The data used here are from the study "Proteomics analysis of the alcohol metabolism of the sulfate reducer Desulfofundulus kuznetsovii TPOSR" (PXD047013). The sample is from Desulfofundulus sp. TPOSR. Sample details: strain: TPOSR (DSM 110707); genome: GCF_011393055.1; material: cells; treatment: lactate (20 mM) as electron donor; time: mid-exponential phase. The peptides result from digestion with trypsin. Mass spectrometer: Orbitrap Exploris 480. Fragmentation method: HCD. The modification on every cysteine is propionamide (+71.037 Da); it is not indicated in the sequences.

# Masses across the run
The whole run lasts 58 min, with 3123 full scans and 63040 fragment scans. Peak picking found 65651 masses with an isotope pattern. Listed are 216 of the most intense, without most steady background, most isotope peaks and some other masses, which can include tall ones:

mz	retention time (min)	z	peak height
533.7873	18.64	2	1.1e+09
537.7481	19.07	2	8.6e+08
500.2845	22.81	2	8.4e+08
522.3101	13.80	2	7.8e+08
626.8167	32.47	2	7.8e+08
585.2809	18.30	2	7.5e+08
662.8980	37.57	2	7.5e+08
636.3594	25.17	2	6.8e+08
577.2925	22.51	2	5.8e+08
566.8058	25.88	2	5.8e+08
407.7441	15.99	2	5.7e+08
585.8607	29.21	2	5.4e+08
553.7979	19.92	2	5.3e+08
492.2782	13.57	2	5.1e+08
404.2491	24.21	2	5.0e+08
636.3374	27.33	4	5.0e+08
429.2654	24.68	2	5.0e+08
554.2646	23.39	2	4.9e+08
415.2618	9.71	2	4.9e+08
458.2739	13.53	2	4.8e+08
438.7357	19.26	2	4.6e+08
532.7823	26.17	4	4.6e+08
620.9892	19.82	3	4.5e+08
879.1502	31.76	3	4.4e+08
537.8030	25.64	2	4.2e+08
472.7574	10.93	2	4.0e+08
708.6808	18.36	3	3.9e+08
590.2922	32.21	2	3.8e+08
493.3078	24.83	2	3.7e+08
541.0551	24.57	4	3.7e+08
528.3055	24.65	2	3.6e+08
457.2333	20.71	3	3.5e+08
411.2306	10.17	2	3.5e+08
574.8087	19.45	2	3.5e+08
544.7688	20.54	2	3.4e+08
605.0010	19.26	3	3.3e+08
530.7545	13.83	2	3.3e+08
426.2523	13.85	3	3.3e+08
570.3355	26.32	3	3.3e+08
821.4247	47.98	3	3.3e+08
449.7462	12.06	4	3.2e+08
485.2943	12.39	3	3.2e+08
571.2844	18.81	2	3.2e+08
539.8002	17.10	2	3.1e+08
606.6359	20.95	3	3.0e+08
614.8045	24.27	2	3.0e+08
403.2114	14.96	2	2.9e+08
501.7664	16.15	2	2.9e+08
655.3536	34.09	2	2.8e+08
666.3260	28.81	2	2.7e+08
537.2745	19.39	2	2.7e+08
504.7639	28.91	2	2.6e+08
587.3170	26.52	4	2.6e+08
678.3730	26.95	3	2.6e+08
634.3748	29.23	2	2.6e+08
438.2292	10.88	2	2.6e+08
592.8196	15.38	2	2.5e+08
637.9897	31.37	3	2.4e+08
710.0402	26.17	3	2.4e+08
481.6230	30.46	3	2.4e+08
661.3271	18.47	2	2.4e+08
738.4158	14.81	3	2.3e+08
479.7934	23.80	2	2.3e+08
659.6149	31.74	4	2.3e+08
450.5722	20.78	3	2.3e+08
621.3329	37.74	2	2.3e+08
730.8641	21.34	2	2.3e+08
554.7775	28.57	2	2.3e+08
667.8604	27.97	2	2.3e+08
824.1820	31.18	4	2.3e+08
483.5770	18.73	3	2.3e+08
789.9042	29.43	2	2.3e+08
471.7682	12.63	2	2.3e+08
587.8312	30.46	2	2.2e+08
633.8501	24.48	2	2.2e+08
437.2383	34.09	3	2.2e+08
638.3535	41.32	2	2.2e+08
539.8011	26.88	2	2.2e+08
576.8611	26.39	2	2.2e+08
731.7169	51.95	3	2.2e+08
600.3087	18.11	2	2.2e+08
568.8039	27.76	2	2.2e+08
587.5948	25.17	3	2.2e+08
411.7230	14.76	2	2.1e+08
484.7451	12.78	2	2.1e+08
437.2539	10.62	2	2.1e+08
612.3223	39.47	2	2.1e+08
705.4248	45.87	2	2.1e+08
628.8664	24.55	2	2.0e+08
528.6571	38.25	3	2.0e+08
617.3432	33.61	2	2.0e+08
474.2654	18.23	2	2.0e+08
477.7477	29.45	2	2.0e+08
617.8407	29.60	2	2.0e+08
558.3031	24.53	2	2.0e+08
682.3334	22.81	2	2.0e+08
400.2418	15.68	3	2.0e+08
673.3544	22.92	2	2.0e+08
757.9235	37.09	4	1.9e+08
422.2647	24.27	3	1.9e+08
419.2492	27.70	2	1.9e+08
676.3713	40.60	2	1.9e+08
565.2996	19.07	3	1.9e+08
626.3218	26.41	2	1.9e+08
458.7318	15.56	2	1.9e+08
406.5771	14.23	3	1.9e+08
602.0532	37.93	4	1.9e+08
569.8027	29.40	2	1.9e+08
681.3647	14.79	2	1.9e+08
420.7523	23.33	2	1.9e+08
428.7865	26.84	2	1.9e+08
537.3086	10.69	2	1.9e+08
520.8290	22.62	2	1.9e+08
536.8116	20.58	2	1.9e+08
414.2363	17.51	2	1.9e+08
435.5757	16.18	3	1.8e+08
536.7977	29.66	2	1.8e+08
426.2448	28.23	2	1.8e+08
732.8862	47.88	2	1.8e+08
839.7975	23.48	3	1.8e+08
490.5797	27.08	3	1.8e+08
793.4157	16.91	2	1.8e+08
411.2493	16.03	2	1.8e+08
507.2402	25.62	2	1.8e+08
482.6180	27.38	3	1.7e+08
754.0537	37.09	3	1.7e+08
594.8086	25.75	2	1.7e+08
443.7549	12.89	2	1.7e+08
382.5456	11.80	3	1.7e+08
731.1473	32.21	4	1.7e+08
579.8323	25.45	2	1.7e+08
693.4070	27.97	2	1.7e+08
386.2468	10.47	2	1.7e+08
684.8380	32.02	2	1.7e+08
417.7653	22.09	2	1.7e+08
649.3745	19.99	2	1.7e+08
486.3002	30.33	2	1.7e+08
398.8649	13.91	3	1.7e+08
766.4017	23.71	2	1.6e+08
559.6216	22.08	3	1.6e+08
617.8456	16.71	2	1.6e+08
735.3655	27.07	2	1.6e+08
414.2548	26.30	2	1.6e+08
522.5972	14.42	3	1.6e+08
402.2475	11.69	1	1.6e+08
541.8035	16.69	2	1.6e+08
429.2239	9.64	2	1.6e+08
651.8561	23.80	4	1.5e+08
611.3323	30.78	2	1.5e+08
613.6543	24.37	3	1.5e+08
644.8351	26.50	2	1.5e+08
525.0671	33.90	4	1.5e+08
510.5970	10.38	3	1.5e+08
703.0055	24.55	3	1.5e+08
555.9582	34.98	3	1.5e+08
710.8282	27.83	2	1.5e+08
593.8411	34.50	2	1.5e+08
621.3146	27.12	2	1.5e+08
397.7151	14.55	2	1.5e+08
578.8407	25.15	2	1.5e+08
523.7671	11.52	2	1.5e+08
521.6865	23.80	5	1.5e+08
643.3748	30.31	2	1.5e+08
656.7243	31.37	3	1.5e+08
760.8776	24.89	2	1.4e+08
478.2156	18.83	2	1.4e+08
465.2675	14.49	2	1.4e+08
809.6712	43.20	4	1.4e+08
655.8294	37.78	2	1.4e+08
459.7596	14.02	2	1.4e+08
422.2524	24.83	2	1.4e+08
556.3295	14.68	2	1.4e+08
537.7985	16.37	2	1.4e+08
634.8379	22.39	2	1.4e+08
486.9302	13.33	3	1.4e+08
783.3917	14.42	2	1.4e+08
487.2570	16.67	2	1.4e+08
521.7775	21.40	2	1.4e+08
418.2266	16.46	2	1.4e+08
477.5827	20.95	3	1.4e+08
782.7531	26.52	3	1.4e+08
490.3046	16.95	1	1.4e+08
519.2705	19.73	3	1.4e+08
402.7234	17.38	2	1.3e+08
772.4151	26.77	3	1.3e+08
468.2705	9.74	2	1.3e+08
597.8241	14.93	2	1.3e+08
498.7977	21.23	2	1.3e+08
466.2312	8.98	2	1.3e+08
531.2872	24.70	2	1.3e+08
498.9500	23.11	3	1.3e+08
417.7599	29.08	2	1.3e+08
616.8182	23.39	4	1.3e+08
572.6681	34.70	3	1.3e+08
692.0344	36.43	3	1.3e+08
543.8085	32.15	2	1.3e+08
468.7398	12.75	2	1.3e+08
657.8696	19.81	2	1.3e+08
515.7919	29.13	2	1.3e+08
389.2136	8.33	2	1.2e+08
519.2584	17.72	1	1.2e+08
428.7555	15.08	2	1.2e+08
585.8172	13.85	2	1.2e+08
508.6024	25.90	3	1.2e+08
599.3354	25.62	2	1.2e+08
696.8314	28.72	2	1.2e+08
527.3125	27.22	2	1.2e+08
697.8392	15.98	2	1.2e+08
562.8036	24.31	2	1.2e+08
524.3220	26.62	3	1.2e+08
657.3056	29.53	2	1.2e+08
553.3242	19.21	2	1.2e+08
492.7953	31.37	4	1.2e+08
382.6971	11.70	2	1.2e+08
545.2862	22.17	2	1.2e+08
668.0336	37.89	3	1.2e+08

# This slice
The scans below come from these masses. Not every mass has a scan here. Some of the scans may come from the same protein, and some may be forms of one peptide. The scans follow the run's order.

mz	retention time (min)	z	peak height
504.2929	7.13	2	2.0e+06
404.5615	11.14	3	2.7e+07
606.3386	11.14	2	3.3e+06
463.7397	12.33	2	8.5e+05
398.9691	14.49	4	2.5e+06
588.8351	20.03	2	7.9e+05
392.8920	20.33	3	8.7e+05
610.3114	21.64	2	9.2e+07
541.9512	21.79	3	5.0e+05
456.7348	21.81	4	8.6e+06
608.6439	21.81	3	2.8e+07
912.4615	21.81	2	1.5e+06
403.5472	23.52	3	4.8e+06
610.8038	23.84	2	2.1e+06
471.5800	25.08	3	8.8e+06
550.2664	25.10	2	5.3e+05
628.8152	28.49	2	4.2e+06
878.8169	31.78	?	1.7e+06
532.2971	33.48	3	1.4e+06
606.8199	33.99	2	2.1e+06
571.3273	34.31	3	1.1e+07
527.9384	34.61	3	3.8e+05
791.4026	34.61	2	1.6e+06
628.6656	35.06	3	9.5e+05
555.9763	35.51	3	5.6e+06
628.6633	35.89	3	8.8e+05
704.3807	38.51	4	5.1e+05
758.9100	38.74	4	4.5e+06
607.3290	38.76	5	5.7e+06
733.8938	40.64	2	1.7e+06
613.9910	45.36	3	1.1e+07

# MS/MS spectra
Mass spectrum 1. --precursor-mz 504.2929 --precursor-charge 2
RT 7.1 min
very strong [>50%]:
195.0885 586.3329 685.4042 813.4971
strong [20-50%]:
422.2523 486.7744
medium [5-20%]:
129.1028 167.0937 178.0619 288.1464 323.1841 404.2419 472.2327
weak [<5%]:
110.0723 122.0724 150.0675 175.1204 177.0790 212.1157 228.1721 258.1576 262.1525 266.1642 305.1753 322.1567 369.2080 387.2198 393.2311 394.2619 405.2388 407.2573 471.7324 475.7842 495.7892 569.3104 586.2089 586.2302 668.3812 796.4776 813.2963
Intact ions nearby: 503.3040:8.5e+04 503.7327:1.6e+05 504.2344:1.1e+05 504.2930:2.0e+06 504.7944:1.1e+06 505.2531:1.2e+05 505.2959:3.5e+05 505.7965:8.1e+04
Sequences that fit:
- GHKVPVQSR (99%)
Protein: Thiosulfate reductase / polysulfide reductase chain A (SAMN02745219_00144, A0A1M6AHT1, Desulfofundulus thermosubterraneus)
Fragment assignments:
175.12: y1 +R
262.15: y2 +S
586.33: y5 +PVQ
685.40: y6 +V
813.50: y7 +K
407.26: y7++
475.78: y8++ +H
195.09: b2 +GH
323.18: b3 +K
422.25: b4 +V
569.31: y5-NH3
668.38: y6-NH3
796.48: y7-NH3
177.08: b2-H2O
305.18: b3-H2O
404.24: b4-H2O
167.09: a2
228.17: int(KV)
266.16: int(HK)
110.07: imm(H)

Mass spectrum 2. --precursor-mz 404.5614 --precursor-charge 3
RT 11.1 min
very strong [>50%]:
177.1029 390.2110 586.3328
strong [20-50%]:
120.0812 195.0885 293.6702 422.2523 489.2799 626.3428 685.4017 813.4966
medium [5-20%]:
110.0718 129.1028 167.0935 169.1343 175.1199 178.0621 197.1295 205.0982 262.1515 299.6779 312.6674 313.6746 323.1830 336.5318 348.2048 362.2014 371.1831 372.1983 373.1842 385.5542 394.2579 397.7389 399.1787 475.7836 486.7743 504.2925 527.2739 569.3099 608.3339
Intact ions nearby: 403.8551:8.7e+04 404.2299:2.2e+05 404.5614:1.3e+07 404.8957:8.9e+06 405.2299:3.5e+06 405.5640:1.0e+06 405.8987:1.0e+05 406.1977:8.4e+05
Against scan 1, the neutral mass is about 204.09 Da heavier. The peaks in common include that scan's y1, y2, y5, y6, y7 and y8++. Moved by the same mass: that scan's b2 to 399.18 (b4 here), b3 to 527.27 (b5 here), b4 to 626.34 (b6 here).
Sequences that fit:
- GFGHKVPVQSR (99%)
Protein: Thiosulfate reductase / polysulfide reductase chain A (SAMN02745219_00144, A0A1M6AHT1, Desulfofundulus thermosubterraneus)
Fragment assignments:
175.12: y1 +R
262.15: y2 +S
390.21: y3 +Q
489.28: y4 +V
586.33: y5 +P
293.67: y5++
685.40: y6 +V
813.50: y7 +K
475.78: y8++ +H
504.29: y9++ +G
336.53: y9+++
385.55: y10+++ +F
205.10: b2 +GF
399.18: b4 +GH
527.27: b5 +K
626.34: b6 +V
313.67: b6++
362.20: b7++ +P
372.20: y3-H2O
373.18: y3-NH3
569.31: y5-NH3
608.33: b6-H2O
177.10: a2
371.18: a4
167.09: int(GH-CO)
169.13: int(VP-CO)
195.09: int(GH)
197.13: int(VP)
323.18: int(GHK)
422.25: int(GHKV)
110.07: imm(H)
120.08: imm(F)

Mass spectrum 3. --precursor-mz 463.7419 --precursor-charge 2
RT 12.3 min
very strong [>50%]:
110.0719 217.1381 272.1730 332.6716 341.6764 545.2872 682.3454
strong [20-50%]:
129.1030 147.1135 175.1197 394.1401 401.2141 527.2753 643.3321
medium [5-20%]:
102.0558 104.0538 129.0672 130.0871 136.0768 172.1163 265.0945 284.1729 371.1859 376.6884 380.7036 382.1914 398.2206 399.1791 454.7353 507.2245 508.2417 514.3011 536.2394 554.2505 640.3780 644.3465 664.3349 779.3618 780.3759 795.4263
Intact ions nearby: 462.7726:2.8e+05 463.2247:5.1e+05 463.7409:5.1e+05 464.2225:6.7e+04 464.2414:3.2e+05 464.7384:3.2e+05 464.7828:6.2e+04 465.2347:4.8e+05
Sequences that fit:
- MLHGFGHK (90%)
Protein: Thiosulfate reductase / polysulfide reductase chain A (SAMN02745219_00144, A0A1M6AHT1, Desulfofundulus thermosubterraneus)
Fragment assignments:
147.11: y1 +K
284.17: y2 +H
545.29: y5 +GFG
682.35: y6 +H
341.68: y6++
795.43: y7 +L
398.22: y7++
382.19: b3 +MLH
780.38: b7
129.10: y1-H2O
130.09: y1-NH3
217.14: a2
454.74: prec-H2O++
399.18: int(HGFG)
104.05: imm(M)
110.07: imm(H)

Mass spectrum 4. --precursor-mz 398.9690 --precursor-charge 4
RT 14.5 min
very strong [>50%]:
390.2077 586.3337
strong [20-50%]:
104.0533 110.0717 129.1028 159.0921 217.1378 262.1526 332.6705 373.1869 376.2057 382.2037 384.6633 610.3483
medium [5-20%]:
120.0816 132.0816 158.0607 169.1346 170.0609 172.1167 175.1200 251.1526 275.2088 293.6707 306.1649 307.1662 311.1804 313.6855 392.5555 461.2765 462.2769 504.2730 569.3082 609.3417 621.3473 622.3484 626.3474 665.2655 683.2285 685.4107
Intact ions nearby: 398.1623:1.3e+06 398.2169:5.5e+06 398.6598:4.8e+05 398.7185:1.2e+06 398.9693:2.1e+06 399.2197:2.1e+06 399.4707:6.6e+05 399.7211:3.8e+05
Against scan 2, the neutral mass is about 381.18 Da heavier. Recurring here: that scan's y1, y2, y3, y5 and y5++. Shifted by that mass, divided by the ion's charge: that scan's b6++ to 504.27 (b9++ here).
Sequences that fit:
- MLHGFGHKVPVQSR (90%)
Protein: Thiosulfate reductase / polysulfide reductase chain A (SAMN02745219_00144, A0A1M6AHT1, Desulfofundulus thermosubterraneus)
Fragment assignments:
175.12: y1 +R
262.15: y2 +S
390.21: y3 +Q
586.33: y5 +PV
293.67: y5++
504.27: b9++
373.19: y3-NH3
569.31: y5-NH3
217.14: a2
251.15: int(LH)
104.05: imm(M)
110.07: imm(H)
120.08: imm(F)

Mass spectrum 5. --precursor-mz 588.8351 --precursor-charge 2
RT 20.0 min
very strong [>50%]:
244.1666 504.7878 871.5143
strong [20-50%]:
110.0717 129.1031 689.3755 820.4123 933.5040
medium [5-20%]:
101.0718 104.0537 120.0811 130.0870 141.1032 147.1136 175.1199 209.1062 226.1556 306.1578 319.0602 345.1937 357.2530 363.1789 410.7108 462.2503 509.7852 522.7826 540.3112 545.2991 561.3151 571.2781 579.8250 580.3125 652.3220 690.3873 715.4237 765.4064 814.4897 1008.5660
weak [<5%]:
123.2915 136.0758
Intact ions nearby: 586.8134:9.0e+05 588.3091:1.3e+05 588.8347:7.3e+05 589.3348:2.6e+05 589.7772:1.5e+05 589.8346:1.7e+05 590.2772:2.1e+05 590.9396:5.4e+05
Sequences that fit:
- PAHGVVQMLPK (99%)
Protein: Thiosulfate reductase / polysulfide reductase chain A (SAMN02745219_00144, A0A1M6AHT1, Desulfofundulus thermosubterraneus)
Fragment assignments:
147.11: y1 +K
244.17: y2 +P
357.25: y3 +L
715.42: y6 +VQM
814.49: y7 +V
871.51: y8 +G
1008.57: y9 +H
504.79: y9++
540.31: y10++ +A
306.16: b3 +PAH
363.18: b4 +G
462.25: b5 +V
561.32: b6 +V
689.38: b7 +Q
345.19: b7++
820.41: b8 +M
410.71: b8++
933.50: b9 +L
129.10: y1-H2O
130.09: y1-NH3
226.16: y2-H2O
141.10: a2
579.83: prec-H2O++
580.31: prec-NH3++
209.11: int(AH)
101.07: imm(Q)
104.05: imm(M)
110.07: imm(H)

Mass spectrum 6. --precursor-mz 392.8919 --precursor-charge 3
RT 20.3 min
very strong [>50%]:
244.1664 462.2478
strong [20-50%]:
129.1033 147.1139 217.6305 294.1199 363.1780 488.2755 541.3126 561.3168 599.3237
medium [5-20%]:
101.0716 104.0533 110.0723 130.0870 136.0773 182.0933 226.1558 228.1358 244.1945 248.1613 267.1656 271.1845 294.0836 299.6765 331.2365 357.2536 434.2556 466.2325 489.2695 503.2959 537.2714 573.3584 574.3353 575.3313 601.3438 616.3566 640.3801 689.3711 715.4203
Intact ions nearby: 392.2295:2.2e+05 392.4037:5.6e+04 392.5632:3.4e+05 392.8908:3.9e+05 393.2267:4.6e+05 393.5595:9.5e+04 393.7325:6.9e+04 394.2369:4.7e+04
The same neutral mass as scan 5, at another charge and at about the same time. Shared peaks include scan 5's b4, b5, b6, b7, y1, y2, y3 and y6.
Sequences that fit:
- PAHGVVQMLPK (99%)
Protein: Thiosulfate reductase / polysulfide reductase chain A (SAMN02745219_00144, A0A1M6AHT1, Desulfofundulus thermosubterraneus)
Fragment assignments:
147.11: y1 +K
244.17: y2 +P
357.25: y3 +L
616.36: y5 +QM
715.42: y6 +V
363.18: b4
182.09: b4++
462.25: b5 +V
561.32: b6 +V
689.37: b7 +Q
129.10: y1-H2O
130.09: y1-NH3
226.16: y2-H2O
599.32: y5-NH3
434.26: a5
228.14: int(VQ)
101.07: imm(Q)
104.05: imm(M)
110.07: imm(H)

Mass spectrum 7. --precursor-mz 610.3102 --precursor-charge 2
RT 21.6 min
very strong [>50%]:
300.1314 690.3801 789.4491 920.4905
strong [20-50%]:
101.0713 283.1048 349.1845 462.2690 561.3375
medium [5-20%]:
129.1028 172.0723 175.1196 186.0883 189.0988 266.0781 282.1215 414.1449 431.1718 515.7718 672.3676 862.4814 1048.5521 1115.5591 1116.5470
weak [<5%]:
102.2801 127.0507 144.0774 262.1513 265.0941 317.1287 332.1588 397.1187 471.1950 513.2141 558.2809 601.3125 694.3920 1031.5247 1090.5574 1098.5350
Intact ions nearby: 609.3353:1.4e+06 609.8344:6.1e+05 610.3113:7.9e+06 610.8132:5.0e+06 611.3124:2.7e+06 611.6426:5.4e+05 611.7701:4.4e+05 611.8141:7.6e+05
Sequences that fit:
- NGQMVEVISSR (99%)
Protein: Thiosulfate reductase / polysulfide reductase chain A (SAMN02745219_00144, A0A1M6AHT1, Desulfofundulus thermosubterraneus)
Fragment assignments:
175.12: y1 +R
262.15: y2 +S
349.18: y3 +S
462.27: y4 +I
561.34: y5 +V
690.38: y6 +E
789.45: y7 +V
920.49: y8 +M
1048.55: y9 +Q
172.07: b2 +NG
300.13: b3 +Q
431.17: b4 +M
332.16: y3-NH3
672.37: y6-H2O
1031.52: y9-NH3
515.77: y9-H2O++
282.12: b3-H2O
283.10: b3-NH3
414.14: b4-NH3
513.21: b5-NH3
144.08: a2
186.09: int(GQ)
317.13: int(GQM)
101.07: imm(Q)

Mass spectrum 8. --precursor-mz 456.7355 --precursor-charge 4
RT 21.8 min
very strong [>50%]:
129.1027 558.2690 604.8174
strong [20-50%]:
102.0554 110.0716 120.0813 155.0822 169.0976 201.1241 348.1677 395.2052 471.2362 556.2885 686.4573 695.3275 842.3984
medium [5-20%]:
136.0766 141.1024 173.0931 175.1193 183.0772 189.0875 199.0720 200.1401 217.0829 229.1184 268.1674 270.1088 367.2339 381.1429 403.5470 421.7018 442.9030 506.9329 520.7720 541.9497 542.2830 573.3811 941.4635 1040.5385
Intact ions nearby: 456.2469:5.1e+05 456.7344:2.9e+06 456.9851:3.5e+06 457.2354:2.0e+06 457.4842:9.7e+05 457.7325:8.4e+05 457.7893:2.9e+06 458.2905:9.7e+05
Sequences that fit:
- EASEAKPAVVFHYGYR (99%)
Protein: Thiosulfate reductase / polysulfide reductase chain A (SAMN02745219_00144, A0A1M6AHT1, Desulfofundulus thermosubterraneus)
Fragment assignments:
175.12: y1 +R
395.21: y3 +GY
558.27: y4 +Y
695.33: y5 +H
348.17: y5++
842.40: y6 +F
421.70: y6++
941.46: y7 +V
471.24: y7++
1040.54: y8 +V
520.77: y8++
556.29: y9++ +A
604.82: y10++ +P
403.55: y10+++
541.95: y14+++
183.08: b2-H2O
270.11: b3-H2O
102.06: a1
173.09: a2
141.10: int(PA-CO)
169.10: int(PA)
189.09: int(SE-CO)
199.07: int(SE-H2O)
200.14: int(AK)
217.08: int(SE)
268.17: int(PAV)
367.23: int(PAVV)
110.07: imm(H)
120.08: imm(F)
136.08: imm(Y)
542.28: y14+++ iso1

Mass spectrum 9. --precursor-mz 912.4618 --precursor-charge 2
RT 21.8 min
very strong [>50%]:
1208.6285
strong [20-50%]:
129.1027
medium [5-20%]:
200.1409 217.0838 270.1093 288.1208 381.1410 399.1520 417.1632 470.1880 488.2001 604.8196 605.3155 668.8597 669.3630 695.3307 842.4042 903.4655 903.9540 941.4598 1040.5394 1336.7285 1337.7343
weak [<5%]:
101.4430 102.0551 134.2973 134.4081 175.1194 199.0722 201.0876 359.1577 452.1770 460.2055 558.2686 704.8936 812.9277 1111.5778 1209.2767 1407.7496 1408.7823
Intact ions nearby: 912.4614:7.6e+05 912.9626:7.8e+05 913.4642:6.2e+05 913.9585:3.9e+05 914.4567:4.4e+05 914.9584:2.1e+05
Same neutral mass as scan 8, in a different charge state and at about the same time. The peaks in common include scan 8's y1, y4, y5, y6, y7, y8 and y10++.
Sequences that fit:
- EASEAKPAVVFHYGYR (99%)
Protein: Thiosulfate reductase / polysulfide reductase chain A (SAMN02745219_00144, A0A1M6AHT1, Desulfofundulus thermosubterraneus)
Fragment assignments:
175.12: y1 +R
558.27: y4 +YGY
695.33: y5 +H
842.40: y6 +F
941.46: y7 +V
1040.54: y8 +V
1111.58: y9 +A
1208.63: y10 +P
604.82: y10++
1336.73: y11 +K
668.86: y11++
1407.75: y12 +A
201.09: b2 +EA
288.12: b3 +S
417.16: b4 +E
488.20: b5 +A
270.11: b3-H2O
399.15: b4-H2O
470.19: b5-H2O
102.06: a1
460.21: a5
903.47: prec-H2O++
903.95: prec-NH3++
199.07: int(SE-H2O)
200.14: int(AK)
217.08: int(SE)
359.16: int(ASEA)
605.32: y10++ iso1
669.36: y11++ iso1
1337.73: y11 iso1

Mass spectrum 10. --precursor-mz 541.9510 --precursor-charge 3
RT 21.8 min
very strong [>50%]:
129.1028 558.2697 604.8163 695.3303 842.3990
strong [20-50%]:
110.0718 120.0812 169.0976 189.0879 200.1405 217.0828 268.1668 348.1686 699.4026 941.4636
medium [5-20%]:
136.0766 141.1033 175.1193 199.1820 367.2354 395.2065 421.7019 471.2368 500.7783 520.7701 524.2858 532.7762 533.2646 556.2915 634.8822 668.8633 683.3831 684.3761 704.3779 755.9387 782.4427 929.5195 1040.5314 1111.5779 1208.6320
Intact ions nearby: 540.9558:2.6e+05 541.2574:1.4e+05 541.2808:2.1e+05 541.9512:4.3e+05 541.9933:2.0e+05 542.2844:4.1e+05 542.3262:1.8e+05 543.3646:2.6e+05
Compared with scan 9, this peptide measures about 200.08 Da lighter. The two peak together, so the shorter may have broken off the longer in the ion source. The peaks in common include scan 9's y5, y6, y7, y8, y9, y10, y10++ and y11++. Shifted by that mass: that scan's b4 to 217.08 (b2 here).
Sequences that fit:
- SEAKPAVVFHYGYR (99%)
Protein: Thiosulfate reductase / polysulfide reductase chain A (SAMN02745219_00144, A0A1M6AHT1, Desulfofundulus thermosubterraneus)
Fragment assignments:
175.12: y1 +R
395.21: y3 +GY
558.27: y4 +Y
695.33: y5 +H
348.17: y5++
842.40: y6 +F
421.70: y6++
941.46: y7 +V
471.24: y7++
1040.53: y8 +V
520.77: y8++
1111.58: y9 +A
556.29: y9++
1208.63: y10 +P
604.82: y10++
668.86: y11++ +K
704.38: y12++ +A
217.08: b2 +SE
683.38: b7
782.44: b8 +V
929.52: b9 +F
189.09: a2
141.10: int(PA-CO)
169.10: int(PA)
200.14: int(AK)
268.17: int(PAV)
367.24: int(PAVV)
110.07: imm(H)
120.08: imm(F)
136.08: imm(Y)

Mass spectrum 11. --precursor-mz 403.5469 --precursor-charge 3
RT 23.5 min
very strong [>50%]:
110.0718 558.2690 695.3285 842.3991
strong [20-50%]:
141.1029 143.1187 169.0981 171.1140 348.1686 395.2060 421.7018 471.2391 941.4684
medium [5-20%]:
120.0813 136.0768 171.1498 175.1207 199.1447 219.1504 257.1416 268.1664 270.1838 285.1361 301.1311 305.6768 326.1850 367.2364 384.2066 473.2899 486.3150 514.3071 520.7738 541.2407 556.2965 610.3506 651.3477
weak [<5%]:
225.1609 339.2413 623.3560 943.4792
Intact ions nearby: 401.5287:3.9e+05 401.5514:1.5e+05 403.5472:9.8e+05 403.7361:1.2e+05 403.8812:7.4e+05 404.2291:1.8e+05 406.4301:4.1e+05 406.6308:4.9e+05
Compared with scan 10, the neutral mass is about 415.21 Da lighter. The peaks in common include that scan's y5, y5++, y6, y6++, y7, y7++, y8++ and y9++. Shifted by that mass: that scan's b7 to 268.17 (b3 here), b8 to 367.24 (b4 here), b9 to 514.31 (b5 here).
Sequences that fit:
- PAVVFHYGYR (99%)
Protein: Thiosulfate reductase / polysulfide reductase chain A (SAMN02745219_00144, A0A1M6AHT1, Desulfofundulus thermosubterraneus)
Fragment assignments:
175.12: y1 +R
395.21: y3 +GY
558.27: y4 +Y
695.33: y5 +H
348.17: y5++
842.40: y6 +F
421.70: y6++
941.47: y7 +V
471.24: y7++
520.77: y8++ +V
556.30: y9++ +A
169.10: b2 +PA
268.17: b3 +V
367.24: b4 +V
514.31: b5 +F
326.19: b6++ +H
541.24: y4-NH3
141.10: a2
339.24: a4
143.12: int(AV-CO)
171.11: int(AV)
171.15: int(VV-CO)
199.14: int(VV)
257.14: int(FH-CO)
270.18: int(AVV)
285.14: int(FH)
301.13: int(HY)
384.21: int(VFH)
110.07: imm(H)
120.08: imm(F)
136.08: imm(Y)

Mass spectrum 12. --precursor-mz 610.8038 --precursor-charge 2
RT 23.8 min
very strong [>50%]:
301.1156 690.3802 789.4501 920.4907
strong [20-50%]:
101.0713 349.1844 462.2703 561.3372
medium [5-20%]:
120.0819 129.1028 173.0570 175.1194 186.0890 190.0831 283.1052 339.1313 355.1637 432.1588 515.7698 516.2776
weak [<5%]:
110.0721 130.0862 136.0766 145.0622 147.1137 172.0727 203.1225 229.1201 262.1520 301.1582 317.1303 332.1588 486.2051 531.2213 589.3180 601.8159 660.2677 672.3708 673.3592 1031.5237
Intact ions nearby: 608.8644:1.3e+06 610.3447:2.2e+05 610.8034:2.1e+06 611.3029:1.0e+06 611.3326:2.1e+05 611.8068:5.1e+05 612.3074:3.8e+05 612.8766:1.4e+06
Against scan 7, this peptide measures about 0.99 Da heavier. Shared peaks include that scan's y1, y2, y3, y4, y5, y6, y7 and y8. Moved by the same mass: that scan's b2 to 173.06, b3 to 301.12, b4 to 432.16.
Sequences that fit:
- N[Deamidated]GQMVEVISSR (98%)
Protein: Thiosulfate reductase / polysulfide reductase chain A (SAMN02745219_00144, A0A1M6AHT1, Desulfofundulus thermosubterraneus)
Fragment assignments:
175.12: y1 +R
262.15: y2 +S
349.18: y3 +S
462.27: y4 +I
561.34: y5 +V
690.38: y6 +E
789.45: y7 +V
920.49: y8 +M
173.06: b2 +N[Deamidated]G
301.12: b3 +Q
432.16: b4 +M
531.22: b5 +V
660.27: b6 +E
332.16: y3-NH3
672.37: y6-H2O
673.36: y6-NH3
1031.52: y9-NH3
515.77: y9-H2O++
283.11: b3-H2O
145.06: a2
186.09: int(GQ)
229.12: int(VE)
317.13: int(GQM)
101.07: imm(Q)

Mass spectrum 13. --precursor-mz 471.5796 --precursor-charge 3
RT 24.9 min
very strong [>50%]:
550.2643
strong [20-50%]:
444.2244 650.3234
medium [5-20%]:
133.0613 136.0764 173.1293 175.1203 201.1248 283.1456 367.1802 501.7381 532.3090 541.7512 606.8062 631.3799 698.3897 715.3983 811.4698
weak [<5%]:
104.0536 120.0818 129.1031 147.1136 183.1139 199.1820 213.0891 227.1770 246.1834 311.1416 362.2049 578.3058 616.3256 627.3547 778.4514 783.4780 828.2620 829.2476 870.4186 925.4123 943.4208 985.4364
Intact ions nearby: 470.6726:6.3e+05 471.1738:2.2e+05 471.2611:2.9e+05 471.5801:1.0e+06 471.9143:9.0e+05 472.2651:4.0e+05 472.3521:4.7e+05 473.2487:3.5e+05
Sequences that fit:
- LSIPDYEYTRR (99%)
Protein: Thiosulfate reductase / polysulfide reductase chain A (SAMN02745219_00144, A0A1M6AHT1, Desulfofundulus thermosubterraneus)
Fragment assignments:
175.12: y1 +R
444.22: y6++
501.74: y7++ +D
550.26: y8++ +P
367.18: y8+++
606.81: y9++ +I
650.32: y10++ +S
201.12: b2 +LS
578.31: y4-NH3
870.42: y6-NH3
985.44: y7-NH3
541.75: y8-NH3++
183.11: b2-H2O
173.13: a2
213.09: int(PD)
136.08: imm(Y)

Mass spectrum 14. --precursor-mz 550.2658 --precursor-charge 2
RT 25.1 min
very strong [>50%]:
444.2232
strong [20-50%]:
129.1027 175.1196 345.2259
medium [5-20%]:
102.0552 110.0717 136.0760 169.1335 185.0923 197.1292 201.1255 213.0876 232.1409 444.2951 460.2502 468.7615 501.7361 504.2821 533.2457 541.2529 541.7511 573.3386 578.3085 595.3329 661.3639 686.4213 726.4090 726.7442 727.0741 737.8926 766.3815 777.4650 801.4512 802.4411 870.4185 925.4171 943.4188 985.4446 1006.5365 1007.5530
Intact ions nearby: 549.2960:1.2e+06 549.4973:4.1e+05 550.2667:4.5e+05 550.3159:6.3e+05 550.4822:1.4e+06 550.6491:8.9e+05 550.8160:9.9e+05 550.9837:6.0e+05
Against scan 13, the neutral mass is about 313.20 Da lighter. The two peak together, so the shorter may have broken off the longer in the ion source. The peaks in common include that scan's y1, y6++ and y7++.
Sequences that fit:
- PDYEYTRR (98%)
Protein: Thiosulfate reductase / polysulfide reductase chain A (SAMN02745219_00144, A0A1M6AHT1, Desulfofundulus thermosubterraneus)
Fragment assignments:
175.12: y1 +R
595.33: y4 +YTR
444.22: y6++ +YE
501.74: y7++ +D
213.09: b2 +PD
578.31: y4-NH3
870.42: y6-NH3
985.44: y7-NH3
185.09: a2
541.25: prec-H2O++
541.75: prec-NH3++
102.06: imm(E)
136.08: imm(Y)

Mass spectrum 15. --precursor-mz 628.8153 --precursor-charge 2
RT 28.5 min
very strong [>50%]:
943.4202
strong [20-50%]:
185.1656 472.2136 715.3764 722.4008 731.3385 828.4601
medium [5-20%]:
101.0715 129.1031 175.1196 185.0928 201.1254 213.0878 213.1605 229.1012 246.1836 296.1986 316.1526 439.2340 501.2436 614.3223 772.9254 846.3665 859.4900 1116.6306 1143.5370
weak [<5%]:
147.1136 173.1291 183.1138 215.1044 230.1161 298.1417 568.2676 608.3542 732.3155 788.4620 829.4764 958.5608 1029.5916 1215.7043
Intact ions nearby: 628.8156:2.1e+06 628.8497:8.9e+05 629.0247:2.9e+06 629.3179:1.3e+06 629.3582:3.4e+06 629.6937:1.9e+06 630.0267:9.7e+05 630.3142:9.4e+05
Compared with scan 13, this peptide measures about 156.10 Da lighter. Shared peaks include that scan's b2 and y1. Shifted by that mass, divided by the ion's charge: that scan's y8++ to 472.21 (y7++ here).
Sequences that fit:
- LSIPDYEYTR (99%)
Protein: Thiosulfate reductase / polysulfide reductase chain A (SAMN02745219_00144, A0A1M6AHT1, Desulfofundulus thermosubterraneus)
Fragment assignments:
175.12: y1 +R
439.23: y3 +YT
731.34: y5 +YE
846.37: y6 +D
943.42: y7 +P
472.21: y7++
1143.54: y9 +SI
201.13: b2 +LS
183.11: b2-H2O
296.20: b3-H2O
173.13: a2
185.09: int(PD-CO)
213.09: int(PD)

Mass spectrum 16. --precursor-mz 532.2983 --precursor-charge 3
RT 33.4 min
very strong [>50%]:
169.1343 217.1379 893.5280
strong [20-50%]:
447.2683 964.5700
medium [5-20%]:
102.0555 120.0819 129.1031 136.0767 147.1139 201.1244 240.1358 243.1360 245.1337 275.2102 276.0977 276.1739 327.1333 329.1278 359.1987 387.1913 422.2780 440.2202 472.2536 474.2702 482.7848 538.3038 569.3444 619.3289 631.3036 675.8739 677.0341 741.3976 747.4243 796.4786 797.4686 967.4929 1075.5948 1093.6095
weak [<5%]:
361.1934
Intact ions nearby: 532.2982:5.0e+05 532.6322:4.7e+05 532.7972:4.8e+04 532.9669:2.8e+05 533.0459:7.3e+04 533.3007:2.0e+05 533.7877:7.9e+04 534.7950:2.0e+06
Sequences that fit:
- LMGSIEAPGGLFFKK (99%)
Protein: Thiosulfate reductase / polysulfide reductase chain A (SAMN02745219_00144, A0A1M6AHT1, Desulfofundulus thermosubterraneus)
Fragment assignments:
147.11: y1 +K
275.21: y2 +K
422.28: y3 +F
569.34: y4 +F
796.48: y7 +GGL
893.53: y8 +P
447.27: y8++
964.57: y9 +A
482.78: y9++
1093.61: y10 +E
675.87: y13++ +GSI
741.40: y14++ +M
245.13: b2 +LM
631.30: b6
129.10: y1-H2O
474.27: y9-NH3++
1075.59: y10-H2O
538.30: y10-H2O++
217.14: a2
201.12: int(SI)
243.14: int(IE)
276.17: int(FK)
387.19: int(GSIE)
619.33: int(PGGLFF)
102.06: imm(E)
120.08: imm(F)

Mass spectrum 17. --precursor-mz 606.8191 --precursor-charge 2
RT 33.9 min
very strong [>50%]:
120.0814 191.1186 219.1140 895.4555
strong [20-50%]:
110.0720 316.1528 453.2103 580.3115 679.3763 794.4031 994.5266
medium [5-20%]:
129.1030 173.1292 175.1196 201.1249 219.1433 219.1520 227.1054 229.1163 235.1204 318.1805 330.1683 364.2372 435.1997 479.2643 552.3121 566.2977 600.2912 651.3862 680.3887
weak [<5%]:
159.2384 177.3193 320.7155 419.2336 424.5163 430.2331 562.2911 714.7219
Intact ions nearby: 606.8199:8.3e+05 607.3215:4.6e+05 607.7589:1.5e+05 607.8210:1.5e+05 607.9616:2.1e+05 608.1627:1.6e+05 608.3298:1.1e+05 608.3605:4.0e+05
Sequences that fit:
- AFVTDLIHPEA (99%)
Protein: Thiosulfate reductase / polysulfide reductase chain A (SAMN02745219_00144, A0A1M6AHT1, Desulfofundulus thermosubterraneus)
Fragment assignments:
316.15: y3 +PEA
453.21: y4 +H
566.30: y5 +I
679.38: y6 +L
794.40: y7 +D
895.46: y8 +T
219.11: b2 +AF
318.18: b3 +V
419.23: b4 +T
994.53: b9
562.29: b10++ +E
435.20: y4-H2O
191.12: a2
173.13: int(VT-CO)
201.12: int(VT)
227.11: int(PE)
235.12: int(HP)
330.17: int(TDL)
364.24: int(LIH)
479.26: int(DLIH)
110.07: imm(H)
120.08: imm(F)

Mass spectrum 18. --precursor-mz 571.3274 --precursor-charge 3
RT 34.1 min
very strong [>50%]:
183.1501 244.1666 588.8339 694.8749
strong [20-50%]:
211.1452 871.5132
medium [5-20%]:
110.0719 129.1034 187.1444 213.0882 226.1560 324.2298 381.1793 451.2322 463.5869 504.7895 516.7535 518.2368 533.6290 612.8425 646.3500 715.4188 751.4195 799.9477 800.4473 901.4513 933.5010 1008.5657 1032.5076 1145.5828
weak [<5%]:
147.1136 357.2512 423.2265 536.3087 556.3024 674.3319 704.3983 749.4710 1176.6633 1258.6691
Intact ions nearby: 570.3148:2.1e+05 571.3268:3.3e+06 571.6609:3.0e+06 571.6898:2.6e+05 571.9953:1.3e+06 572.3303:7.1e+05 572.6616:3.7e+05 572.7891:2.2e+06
Relative to scan 5, the neutral mass is about 535.30 Da heavier. Shared peaks include scan 5's y1, y2, y3, y6, y8, y9 and y9++. Moved by the same mass, divided by the ion's charge: scan 5's b7++ to 612.84 (b12++ here).
Sequences that fit:
- LPLPDPAHGVVQMLPK (99%)
Protein: Thiosulfate reductase / polysulfide reductase chain A (SAMN02745219_00144, A0A1M6AHT1, Desulfofundulus thermosubterraneus)
Fragment assignments:
147.11: y1 +K
244.17: y2 +P
357.25: y3 +L
715.42: y6 +VQM
871.51: y8 +GV
1008.57: y9 +H
504.79: y9++
1176.66: y11 +PA
588.83: y11++
646.35: y12++ +D
694.87: y13++ +P
463.59: y13+++
751.42: y14++ +L
799.95: y15++ +P
533.63: y15+++
211.15: b2 +LP
324.23: b3 +L
536.31: b5 +PD
704.40: b7 +PA
612.84: b12++
129.10: y1-H2O
226.16: y2-H2O
183.15: a2
213.09: int(PD)
381.18: int(PDPA)
423.23: int(PLPD)
518.24: int(PDPAH)
110.07: imm(H)
800.45: y15++ iso1

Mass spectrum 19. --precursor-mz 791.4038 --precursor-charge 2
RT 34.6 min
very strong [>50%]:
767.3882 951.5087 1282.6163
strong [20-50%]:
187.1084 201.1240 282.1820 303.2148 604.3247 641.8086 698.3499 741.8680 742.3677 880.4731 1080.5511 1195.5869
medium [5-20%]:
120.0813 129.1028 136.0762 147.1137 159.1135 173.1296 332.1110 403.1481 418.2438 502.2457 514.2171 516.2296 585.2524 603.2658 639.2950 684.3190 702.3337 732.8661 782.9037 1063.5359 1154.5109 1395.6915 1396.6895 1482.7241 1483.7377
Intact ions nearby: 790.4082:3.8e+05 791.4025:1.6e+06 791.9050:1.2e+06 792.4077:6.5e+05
Sequences that fit:
- VSLSDEAIYWDRK (99%)
Protein: Thiosulfate reductase / polysulfide reductase chain A (SAMN02745219_00144, A0A1M6AHT1, Desulfofundulus thermosubterraneus)
Fragment assignments:
147.11: y1 +K
303.21: y2 +R
418.24: y3 +D
604.32: y4 +W
767.39: y5 +Y
880.47: y6 +I
951.51: y7 +A
1080.55: y8 +E
1195.59: y9 +D
1282.62: y10 +S
641.81: y10++
1395.69: y11 +L
698.35: y11++
1482.72: y12 +S
741.87: y12++
187.11: b2 +VS
502.25: b5 +LSD
702.33: b7 +EA
129.10: y1-H2O
1063.54: y8-NH3
732.87: y12-H2O++
282.18: b3-H2O
684.32: b7-H2O
159.11: a2
173.13: int(SL-CO)
201.12: int(SL)
332.11: int(SDE)
403.15: int(SDEA)
136.08: imm(Y)
742.37: y12++ iso1
1396.69: y11 iso1
1483.74: y12 iso1

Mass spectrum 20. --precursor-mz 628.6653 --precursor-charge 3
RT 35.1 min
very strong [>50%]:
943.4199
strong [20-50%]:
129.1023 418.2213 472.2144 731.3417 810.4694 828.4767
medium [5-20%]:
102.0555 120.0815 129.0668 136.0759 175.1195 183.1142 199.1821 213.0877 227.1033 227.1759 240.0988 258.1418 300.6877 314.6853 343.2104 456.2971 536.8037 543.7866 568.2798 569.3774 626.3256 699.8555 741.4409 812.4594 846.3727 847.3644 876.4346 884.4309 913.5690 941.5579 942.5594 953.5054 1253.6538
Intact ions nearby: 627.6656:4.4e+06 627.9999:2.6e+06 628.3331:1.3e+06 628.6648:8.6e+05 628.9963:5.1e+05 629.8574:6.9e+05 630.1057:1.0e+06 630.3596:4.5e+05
Compared with scan 15, this peptide measures about 627.36 Da heavier. The peaks in common include that scan's y1, y5, y6, y7 and y7++. Shifted by that mass: that scan's b2 to 828.48 (b7 here).
Sequences that fit:
- RFNPLLSIPDYEYTR (99%)
Protein: Thiosulfate reductase / polysulfide reductase chain A (SAMN02745219_00144, A0A1M6AHT1, Desulfofundulus thermosubterraneus)
Fragment assignments:
175.12: y1 +R
568.28: y4 +EYT
731.34: y5 +Y
846.37: y6 +D
943.42: y7 +P
472.21: y7++
418.22: b3 +RFN
258.14: b4++ +P
314.69: b5++ +L
741.44: b6 +L
828.48: b7 +S
941.56: b8 +I
810.47: b7-H2O
913.57: a8
199.18: int(LL-CO)
213.09: int(PD)
227.18: int(LL)
102.06: imm(E)
120.08: imm(F)
136.08: imm(Y)
942.56: b8 iso1

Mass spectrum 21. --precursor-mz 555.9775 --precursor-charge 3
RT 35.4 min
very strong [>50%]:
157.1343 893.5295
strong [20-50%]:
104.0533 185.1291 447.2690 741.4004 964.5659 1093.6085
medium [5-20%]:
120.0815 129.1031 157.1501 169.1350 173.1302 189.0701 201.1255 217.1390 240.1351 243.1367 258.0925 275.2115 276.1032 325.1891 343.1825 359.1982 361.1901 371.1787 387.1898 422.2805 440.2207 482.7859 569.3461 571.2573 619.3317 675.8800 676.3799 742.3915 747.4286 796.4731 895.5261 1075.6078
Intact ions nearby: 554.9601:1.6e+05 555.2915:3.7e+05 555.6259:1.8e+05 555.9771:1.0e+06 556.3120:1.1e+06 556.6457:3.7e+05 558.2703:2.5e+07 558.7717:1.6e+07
Compared with scan 16, the neutral mass is about 71.04 Da heavier. Recurring here: scan 16's y7, y8, y8++, y9, y9++, y10, y13++ and y14++.
Sequences that fit:
- ALMGSIEAPGGLFFKK (99%)
Protein: Thiosulfate reductase / polysulfide reductase chain A (SAMN02745219_00144, A0A1M6AHT1, Desulfofundulus thermosubterraneus)
Fragment assignments:
275.21: y2 +KK
422.28: y3 +F
569.35: y4 +F
796.47: y7 +GGL
893.53: y8 +P
447.27: y8++
964.57: y9 +A
482.79: y9++
1093.61: y10 +E
675.88: y13++ +GSI
741.40: y14++ +M
185.13: b2 +AL
129.10: y1-H2O
1075.61: y10-H2O
157.13: a2
173.13: int(SI-CO)
189.07: int(MG)
201.13: int(SI)
243.14: int(IE)
258.09: int(MGS-H2O)
276.10: int(MGS)
325.19: int(PGGL)
387.19: int(GSIE)
619.33: int(PGGLFF)
104.05: imm(M)
120.08: imm(F)
676.38: y13++ iso1

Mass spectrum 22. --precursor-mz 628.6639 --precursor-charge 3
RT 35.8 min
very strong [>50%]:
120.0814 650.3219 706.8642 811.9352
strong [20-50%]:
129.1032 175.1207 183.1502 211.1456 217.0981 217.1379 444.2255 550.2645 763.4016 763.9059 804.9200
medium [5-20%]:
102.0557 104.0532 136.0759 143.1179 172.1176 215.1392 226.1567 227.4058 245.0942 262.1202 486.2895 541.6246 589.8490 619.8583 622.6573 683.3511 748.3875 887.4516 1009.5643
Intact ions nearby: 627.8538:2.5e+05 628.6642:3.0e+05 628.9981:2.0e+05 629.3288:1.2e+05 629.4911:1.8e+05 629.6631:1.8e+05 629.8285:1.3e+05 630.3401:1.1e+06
Relative to scan 13, the neutral mass is about 471.25 Da heavier. The peaks in common include that scan's y1, y6++, y8++ and y10++.
Sequences that fit:
- FNPLLSIPDYEYTRR (99%)
Protein: Thiosulfate reductase / polysulfide reductase chain A (SAMN02745219_00144, A0A1M6AHT1, Desulfofundulus thermosubterraneus)
Fragment assignments:
175.12: y1 +R
887.45: y6
444.23: y6++
550.26: y8++ +PD
650.32: y10++ +SI
706.86: y11++ +L
763.40: y12++ +L
811.94: y13++ +P
541.62: y13+++
262.12: b2 +FN
245.09: b2-NH3
622.66: prec-H2O+++
183.15: int(PL-CO)
211.15: int(PL)
102.06: imm(E)
120.08: imm(F)
136.08: imm(Y)
763.91: y12++ iso1

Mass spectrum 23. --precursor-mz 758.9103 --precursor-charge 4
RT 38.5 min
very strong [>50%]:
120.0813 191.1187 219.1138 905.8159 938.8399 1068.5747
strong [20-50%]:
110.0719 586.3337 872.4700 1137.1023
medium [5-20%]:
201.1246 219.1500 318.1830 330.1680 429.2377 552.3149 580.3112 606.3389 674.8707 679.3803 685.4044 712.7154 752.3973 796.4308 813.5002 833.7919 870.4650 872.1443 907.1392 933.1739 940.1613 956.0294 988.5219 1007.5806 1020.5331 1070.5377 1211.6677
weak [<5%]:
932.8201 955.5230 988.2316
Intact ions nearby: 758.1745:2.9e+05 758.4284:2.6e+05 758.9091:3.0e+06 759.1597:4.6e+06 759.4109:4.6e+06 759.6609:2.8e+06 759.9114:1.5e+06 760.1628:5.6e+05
Relative to scan 2, this peptide measures about 1820.95 Da heavier. The peaks in common include scan 2's y5, y6 and y7.
Sequences that fit:
- AFVTDLIHPEAVFMLHGFGHKVPVQSR (99%)
Protein: Thiosulfate reductase / polysulfide reductase chain A (SAMN02745219_00144, A0A1M6AHT1, Desulfofundulus thermosubterraneus)
Fragment assignments:
586.33: y5
685.40: y6 +V
813.50: y7 +K
1007.58: y9 +GH
1211.67: y11 +GF
606.34: y11++
674.87: y12++ +H
870.47: y15++ +FML
955.52: y17++ +AV
1068.57: y19++ +PE
712.72: y19+++
1137.10: y20++ +H
833.79: y22+++ +LI
905.82: y24+++ +TD
938.84: y25+++ +V
219.11: b2 +AF
318.18: b3 +V
191.12: a2
201.12: int(VT)
330.17: int(TDL)
429.24: int(VTDL)
110.07: imm(H)
120.08: imm(F)
956.03: y17++ iso1

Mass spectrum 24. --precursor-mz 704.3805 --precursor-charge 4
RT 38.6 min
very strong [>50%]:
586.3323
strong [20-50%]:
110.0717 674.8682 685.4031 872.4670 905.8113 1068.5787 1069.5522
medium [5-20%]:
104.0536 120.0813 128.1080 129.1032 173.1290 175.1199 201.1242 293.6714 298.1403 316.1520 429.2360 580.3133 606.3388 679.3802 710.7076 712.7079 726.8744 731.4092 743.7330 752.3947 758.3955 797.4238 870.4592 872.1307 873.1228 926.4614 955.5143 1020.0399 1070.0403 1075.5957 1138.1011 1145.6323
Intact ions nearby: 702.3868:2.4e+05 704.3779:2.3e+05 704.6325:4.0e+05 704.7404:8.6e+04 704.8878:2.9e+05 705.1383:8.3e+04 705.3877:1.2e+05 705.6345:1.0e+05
Compared with scan 23, this peptide measures about 218.12 Da lighter. Shared peaks include scan 23's y5, y6, y11++, y12++, y15++, y17++, y19+++ and y24+++.
Sequences that fit:
- VTDLIHPEAVFMLHGFGHKVPVQSR (99%)
Protein: Thiosulfate reductase / polysulfide reductase chain A (SAMN02745219_00144, A0A1M6AHT1, Desulfofundulus thermosubterraneus)
Fragment assignments:
175.12: y1 +R
586.33: y5
293.67: y5++
685.40: y6 +V
606.34: y11++
674.87: y12++ +H
731.41: y13++ +L
870.46: y15++ +FM
955.51: y17++ +AV
1020.04: y18++ +E
712.71: y19+++ +P
758.40: y20+++ +H
872.13: y23+++ +DLI
905.81: y24+++ +T
201.12: b2 +VT
316.15: b3 +D
429.24: b4 +L
679.38: b6 +IH
710.71: b19+++
743.73: b20+++ +V
298.14: b3-H2O
173.13: a2
104.05: imm(M)
110.07: imm(H)
120.08: imm(F)
872.47: y23+++ iso1

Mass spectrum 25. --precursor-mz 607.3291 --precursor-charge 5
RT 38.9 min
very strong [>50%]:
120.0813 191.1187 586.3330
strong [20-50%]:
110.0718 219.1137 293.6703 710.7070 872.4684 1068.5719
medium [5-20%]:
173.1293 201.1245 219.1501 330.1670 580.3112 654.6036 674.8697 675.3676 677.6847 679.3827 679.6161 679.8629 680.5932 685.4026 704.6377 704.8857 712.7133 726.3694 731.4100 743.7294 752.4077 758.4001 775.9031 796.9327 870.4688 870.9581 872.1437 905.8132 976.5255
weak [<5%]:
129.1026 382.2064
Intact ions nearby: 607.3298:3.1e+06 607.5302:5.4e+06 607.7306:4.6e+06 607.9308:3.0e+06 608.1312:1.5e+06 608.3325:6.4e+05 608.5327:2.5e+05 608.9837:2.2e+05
Same neutral mass as scan 23, in a different charge state and at about the same time. Recurring here: scan 23's b2, y5, y6, y12++, y15++, y19++, y19+++ and y24+++.
Sequences that fit:
- AFVTDLIHPEAVFMLHGFGHKVPVQSR (90%)
Protein: Thiosulfate reductase / polysulfide reductase chain A (SAMN02745219_00144, A0A1M6AHT1, Desulfofundulus thermosubterraneus)
Fragment assignments:
586.33: y5
293.67: y5++
685.40: y6 +V
674.87: y12++
731.41: y13++ +L
796.93: y14++ +M
870.47: y15++ +F
1068.57: y19++
712.71: y19+++
758.40: y20+++ +H
905.81: y24+++
219.11: b2 +AF
976.53: b9-H2O
191.12: a2
173.13: int(VT-CO)
201.12: int(VT)
330.17: int(TDL)
110.07: imm(H)
120.08: imm(F)
675.37: y12++ iso1

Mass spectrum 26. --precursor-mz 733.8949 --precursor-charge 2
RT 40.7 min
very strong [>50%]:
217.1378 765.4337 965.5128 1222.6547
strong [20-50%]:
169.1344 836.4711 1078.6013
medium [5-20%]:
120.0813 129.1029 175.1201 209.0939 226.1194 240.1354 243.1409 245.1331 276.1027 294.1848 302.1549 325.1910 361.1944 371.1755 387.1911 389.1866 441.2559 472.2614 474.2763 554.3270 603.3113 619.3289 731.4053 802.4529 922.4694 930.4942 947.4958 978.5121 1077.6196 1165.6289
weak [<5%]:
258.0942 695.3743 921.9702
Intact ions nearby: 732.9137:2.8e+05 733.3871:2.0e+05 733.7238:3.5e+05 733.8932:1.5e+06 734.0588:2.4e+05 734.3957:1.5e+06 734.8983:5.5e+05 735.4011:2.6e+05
Compared with scan 16, the neutral mass is about 128.10 Da lighter. Shared peaks include that scan's b2. Shifted by that mass: that scan's y3 to 294.18 (y2 here), y4 to 441.26 (y3 here), y8 to 765.43 (y7 here), y9 to 836.47 (y8 here), y10 to 965.51 (y9 here).
Sequences that fit:
- LMGSIEAPGGLFFK (99%)
Protein: Thiosulfate reductase / polysulfide reductase chain A (SAMN02745219_00144, A0A1M6AHT1, Desulfofundulus thermosubterraneus)
Fragment assignments:
294.18: y2 +FK
441.26: y3 +F
765.43: y7
836.47: y8 +A
965.51: y9 +E
1078.60: y10 +I
1165.63: y11 +S
1222.65: y12 +G
245.13: b2 +LM
302.15: b3 +G
389.19: b4 +S
129.10: y1-H2O
947.50: y9-H2O
603.31: y12-NH3++
371.18: b4-H2O
217.14: a2
361.19: a4
226.12: int(APG)
258.09: int(MGS-H2O)
276.10: int(MGS)
325.19: int(PGGL)
387.19: int(GSIE)
472.26: int(PGGLF)
619.33: int(PGGLFF)
120.08: imm(F)

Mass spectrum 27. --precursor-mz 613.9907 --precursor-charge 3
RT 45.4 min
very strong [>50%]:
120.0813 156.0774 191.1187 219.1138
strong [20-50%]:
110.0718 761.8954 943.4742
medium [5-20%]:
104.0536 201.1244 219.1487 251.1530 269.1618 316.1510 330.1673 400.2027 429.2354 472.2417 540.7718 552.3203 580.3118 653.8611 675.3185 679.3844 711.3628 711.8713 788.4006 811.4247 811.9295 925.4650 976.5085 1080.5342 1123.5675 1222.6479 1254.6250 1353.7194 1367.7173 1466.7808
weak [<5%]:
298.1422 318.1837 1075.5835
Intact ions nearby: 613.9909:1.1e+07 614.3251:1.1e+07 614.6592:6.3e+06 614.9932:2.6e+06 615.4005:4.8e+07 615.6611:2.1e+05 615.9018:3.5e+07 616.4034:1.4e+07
Relative to scan 17, this peptide measures about 627.33 Da heavier. The peaks in common include scan 17's b2 and b3. Moved by the same mass: that scan's y3 to 943.47 (y8 here), y4 to 1080.53 (y9 here).
Sequences that fit:
- AFVTDLIHPEAVFMLH (99%)
Protein: Thiosulfate reductase / polysulfide reductase chain A (SAMN02745219_00144, A0A1M6AHT1, Desulfofundulus thermosubterraneus)
Fragment assignments:
156.08: y1 +H
269.16: y2 +L
400.20: y3 +M
943.47: y8
472.24: y8++
1080.53: y9 +H
540.77: y9++
653.86: y11++ +LI
711.36: y12++ +D
761.90: y13++ +T
811.42: y14++ +V
219.11: b2 +AF
318.18: b3 +V
251.15: y2-H2O
925.47: y8-H2O
711.87: b13-H2O++
191.12: a2
201.12: int(VT)
298.14: int(PEA)
316.15: int(VTD)
330.17: int(TDL)
429.24: int(VTDL)
675.32: int(PEAVFM)
104.05: imm(M)
110.07: imm(H)
120.08: imm(F)
811.93: y14++ iso1

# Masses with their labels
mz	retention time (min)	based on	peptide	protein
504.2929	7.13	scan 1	GHKVPVQSR	Thiosulfate reductase / polysulfide reductase chain A (A0A1M6AHT1)
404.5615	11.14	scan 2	GFGHKVPVQSR	Thiosulfate reductase / polysulfide reductase chain A (A0A1M6AHT1)
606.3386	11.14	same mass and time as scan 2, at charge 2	GFGHKVPVQSR	Thiosulfate reductase / polysulfide reductase chain A (A0A1M6AHT1)
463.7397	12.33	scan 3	MLHGFGHK	Thiosulfate reductase / polysulfide reductase chain A (A0A1M6AHT1)
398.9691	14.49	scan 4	MLHGFGHKVPVQSR	Thiosulfate reductase / polysulfide reductase chain A (A0A1M6AHT1)
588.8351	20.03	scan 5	PAHGVVQMLPK	Thiosulfate reductase / polysulfide reductase chain A (A0A1M6AHT1)
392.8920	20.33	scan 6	PAHGVVQMLPK	Thiosulfate reductase / polysulfide reductase chain A (A0A1M6AHT1)
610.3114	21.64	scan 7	NGQMVEVISSR	Thiosulfate reductase / polysulfide reductase chain A (A0A1M6AHT1)
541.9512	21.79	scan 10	SEAKPAVVFHYGYR	Thiosulfate reductase / polysulfide reductase chain A (A0A1M6AHT1)
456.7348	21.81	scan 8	EASEAKPAVVFHYGYR	Thiosulfate reductase / polysulfide reductase chain A (A0A1M6AHT1)
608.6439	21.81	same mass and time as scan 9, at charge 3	EASEAKPAVVFHYGYR	Thiosulfate reductase / polysulfide reductase chain A (A0A1M6AHT1)
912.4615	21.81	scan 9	EASEAKPAVVFHYGYR	Thiosulfate reductase / polysulfide reductase chain A (A0A1M6AHT1)
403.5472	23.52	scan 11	PAVVFHYGYR	Thiosulfate reductase / polysulfide reductase chain A (A0A1M6AHT1)
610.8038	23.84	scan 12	N[Deamidated]GQMVEVISSR	Thiosulfate reductase / polysulfide reductase chain A (A0A1M6AHT1)
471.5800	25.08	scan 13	LSIPDYEYTRR	Thiosulfate reductase / polysulfide reductase chain A (A0A1M6AHT1)
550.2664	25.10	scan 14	PDYEYTRR	Thiosulfate reductase / polysulfide reductase chain A (A0A1M6AHT1)
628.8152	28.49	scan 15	LSIPDYEYTR	Thiosulfate reductase / polysulfide reductase chain A (A0A1M6AHT1)
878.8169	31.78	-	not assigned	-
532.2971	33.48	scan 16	LMGSIEAPGGLFFKK	Thiosulfate reductase / polysulfide reductase chain A (A0A1M6AHT1)
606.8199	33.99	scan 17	AFVTDLIHPEA	Thiosulfate reductase / polysulfide reductase chain A (A0A1M6AHT1)
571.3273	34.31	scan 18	LPLPDPAHGVVQMLPK	Thiosulfate reductase / polysulfide reductase chain A (A0A1M6AHT1)
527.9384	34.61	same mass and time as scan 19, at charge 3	VSLSDEAIYWDRK	Thiosulfate reductase / polysulfide reductase chain A (A0A1M6AHT1)
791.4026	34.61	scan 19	VSLSDEAIYWDRK	Thiosulfate reductase / polysulfide reductase chain A (A0A1M6AHT1)
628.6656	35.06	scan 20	RFNPLLSIPDYEYTR	Thiosulfate reductase / polysulfide reductase chain A (A0A1M6AHT1)
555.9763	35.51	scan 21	ALMGSIEAPGGLFFKK	Thiosulfate reductase / polysulfide reductase chain A (A0A1M6AHT1)
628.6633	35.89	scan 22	FNPLLSIPDYEYTRR	Thiosulfate reductase / polysulfide reductase chain A (A0A1M6AHT1)
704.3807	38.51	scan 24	VTDLIHPEAVFMLHGFGHKVPVQSR	Thiosulfate reductase / polysulfide reductase chain A (A0A1M6AHT1)
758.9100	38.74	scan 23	AFVTDLIHPEAVFMLHGFGHKVPVQSR	Thiosulfate reductase / polysulfide reductase chain A (A0A1M6AHT1)
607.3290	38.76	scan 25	AFVTDLIHPEAVFMLHGFGHKVPVQSR	Thiosulfate reductase / polysulfide reductase chain A (A0A1M6AHT1)
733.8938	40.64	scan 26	LMGSIEAPGGLFFK	Thiosulfate reductase / polysulfide reductase chain A (A0A1M6AHT1)
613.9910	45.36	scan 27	AFVTDLIHPEAVFMLH	Thiosulfate reductase / polysulfide reductase chain A (A0A1M6AHT1)

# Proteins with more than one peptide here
- Scans 1, 2, 3, 4, 5, 6, 7, 8, 9, 10, 11, 12, 13, 14, 15, 16, 17, 18, 19, 20, 21, 22, 23, 24, 25, 26 and 27: 23 peptides of Thiosulfate reductase / polysulfide reductase chain A (SAMN02745219_00144, A0A1M6AHT1, Desulfofundulus thermosubterraneus). These scans cover residues 278-293, 312-327, 361-376, 393-408, 518-530, 615-625 and 632-658 of its 694 residues.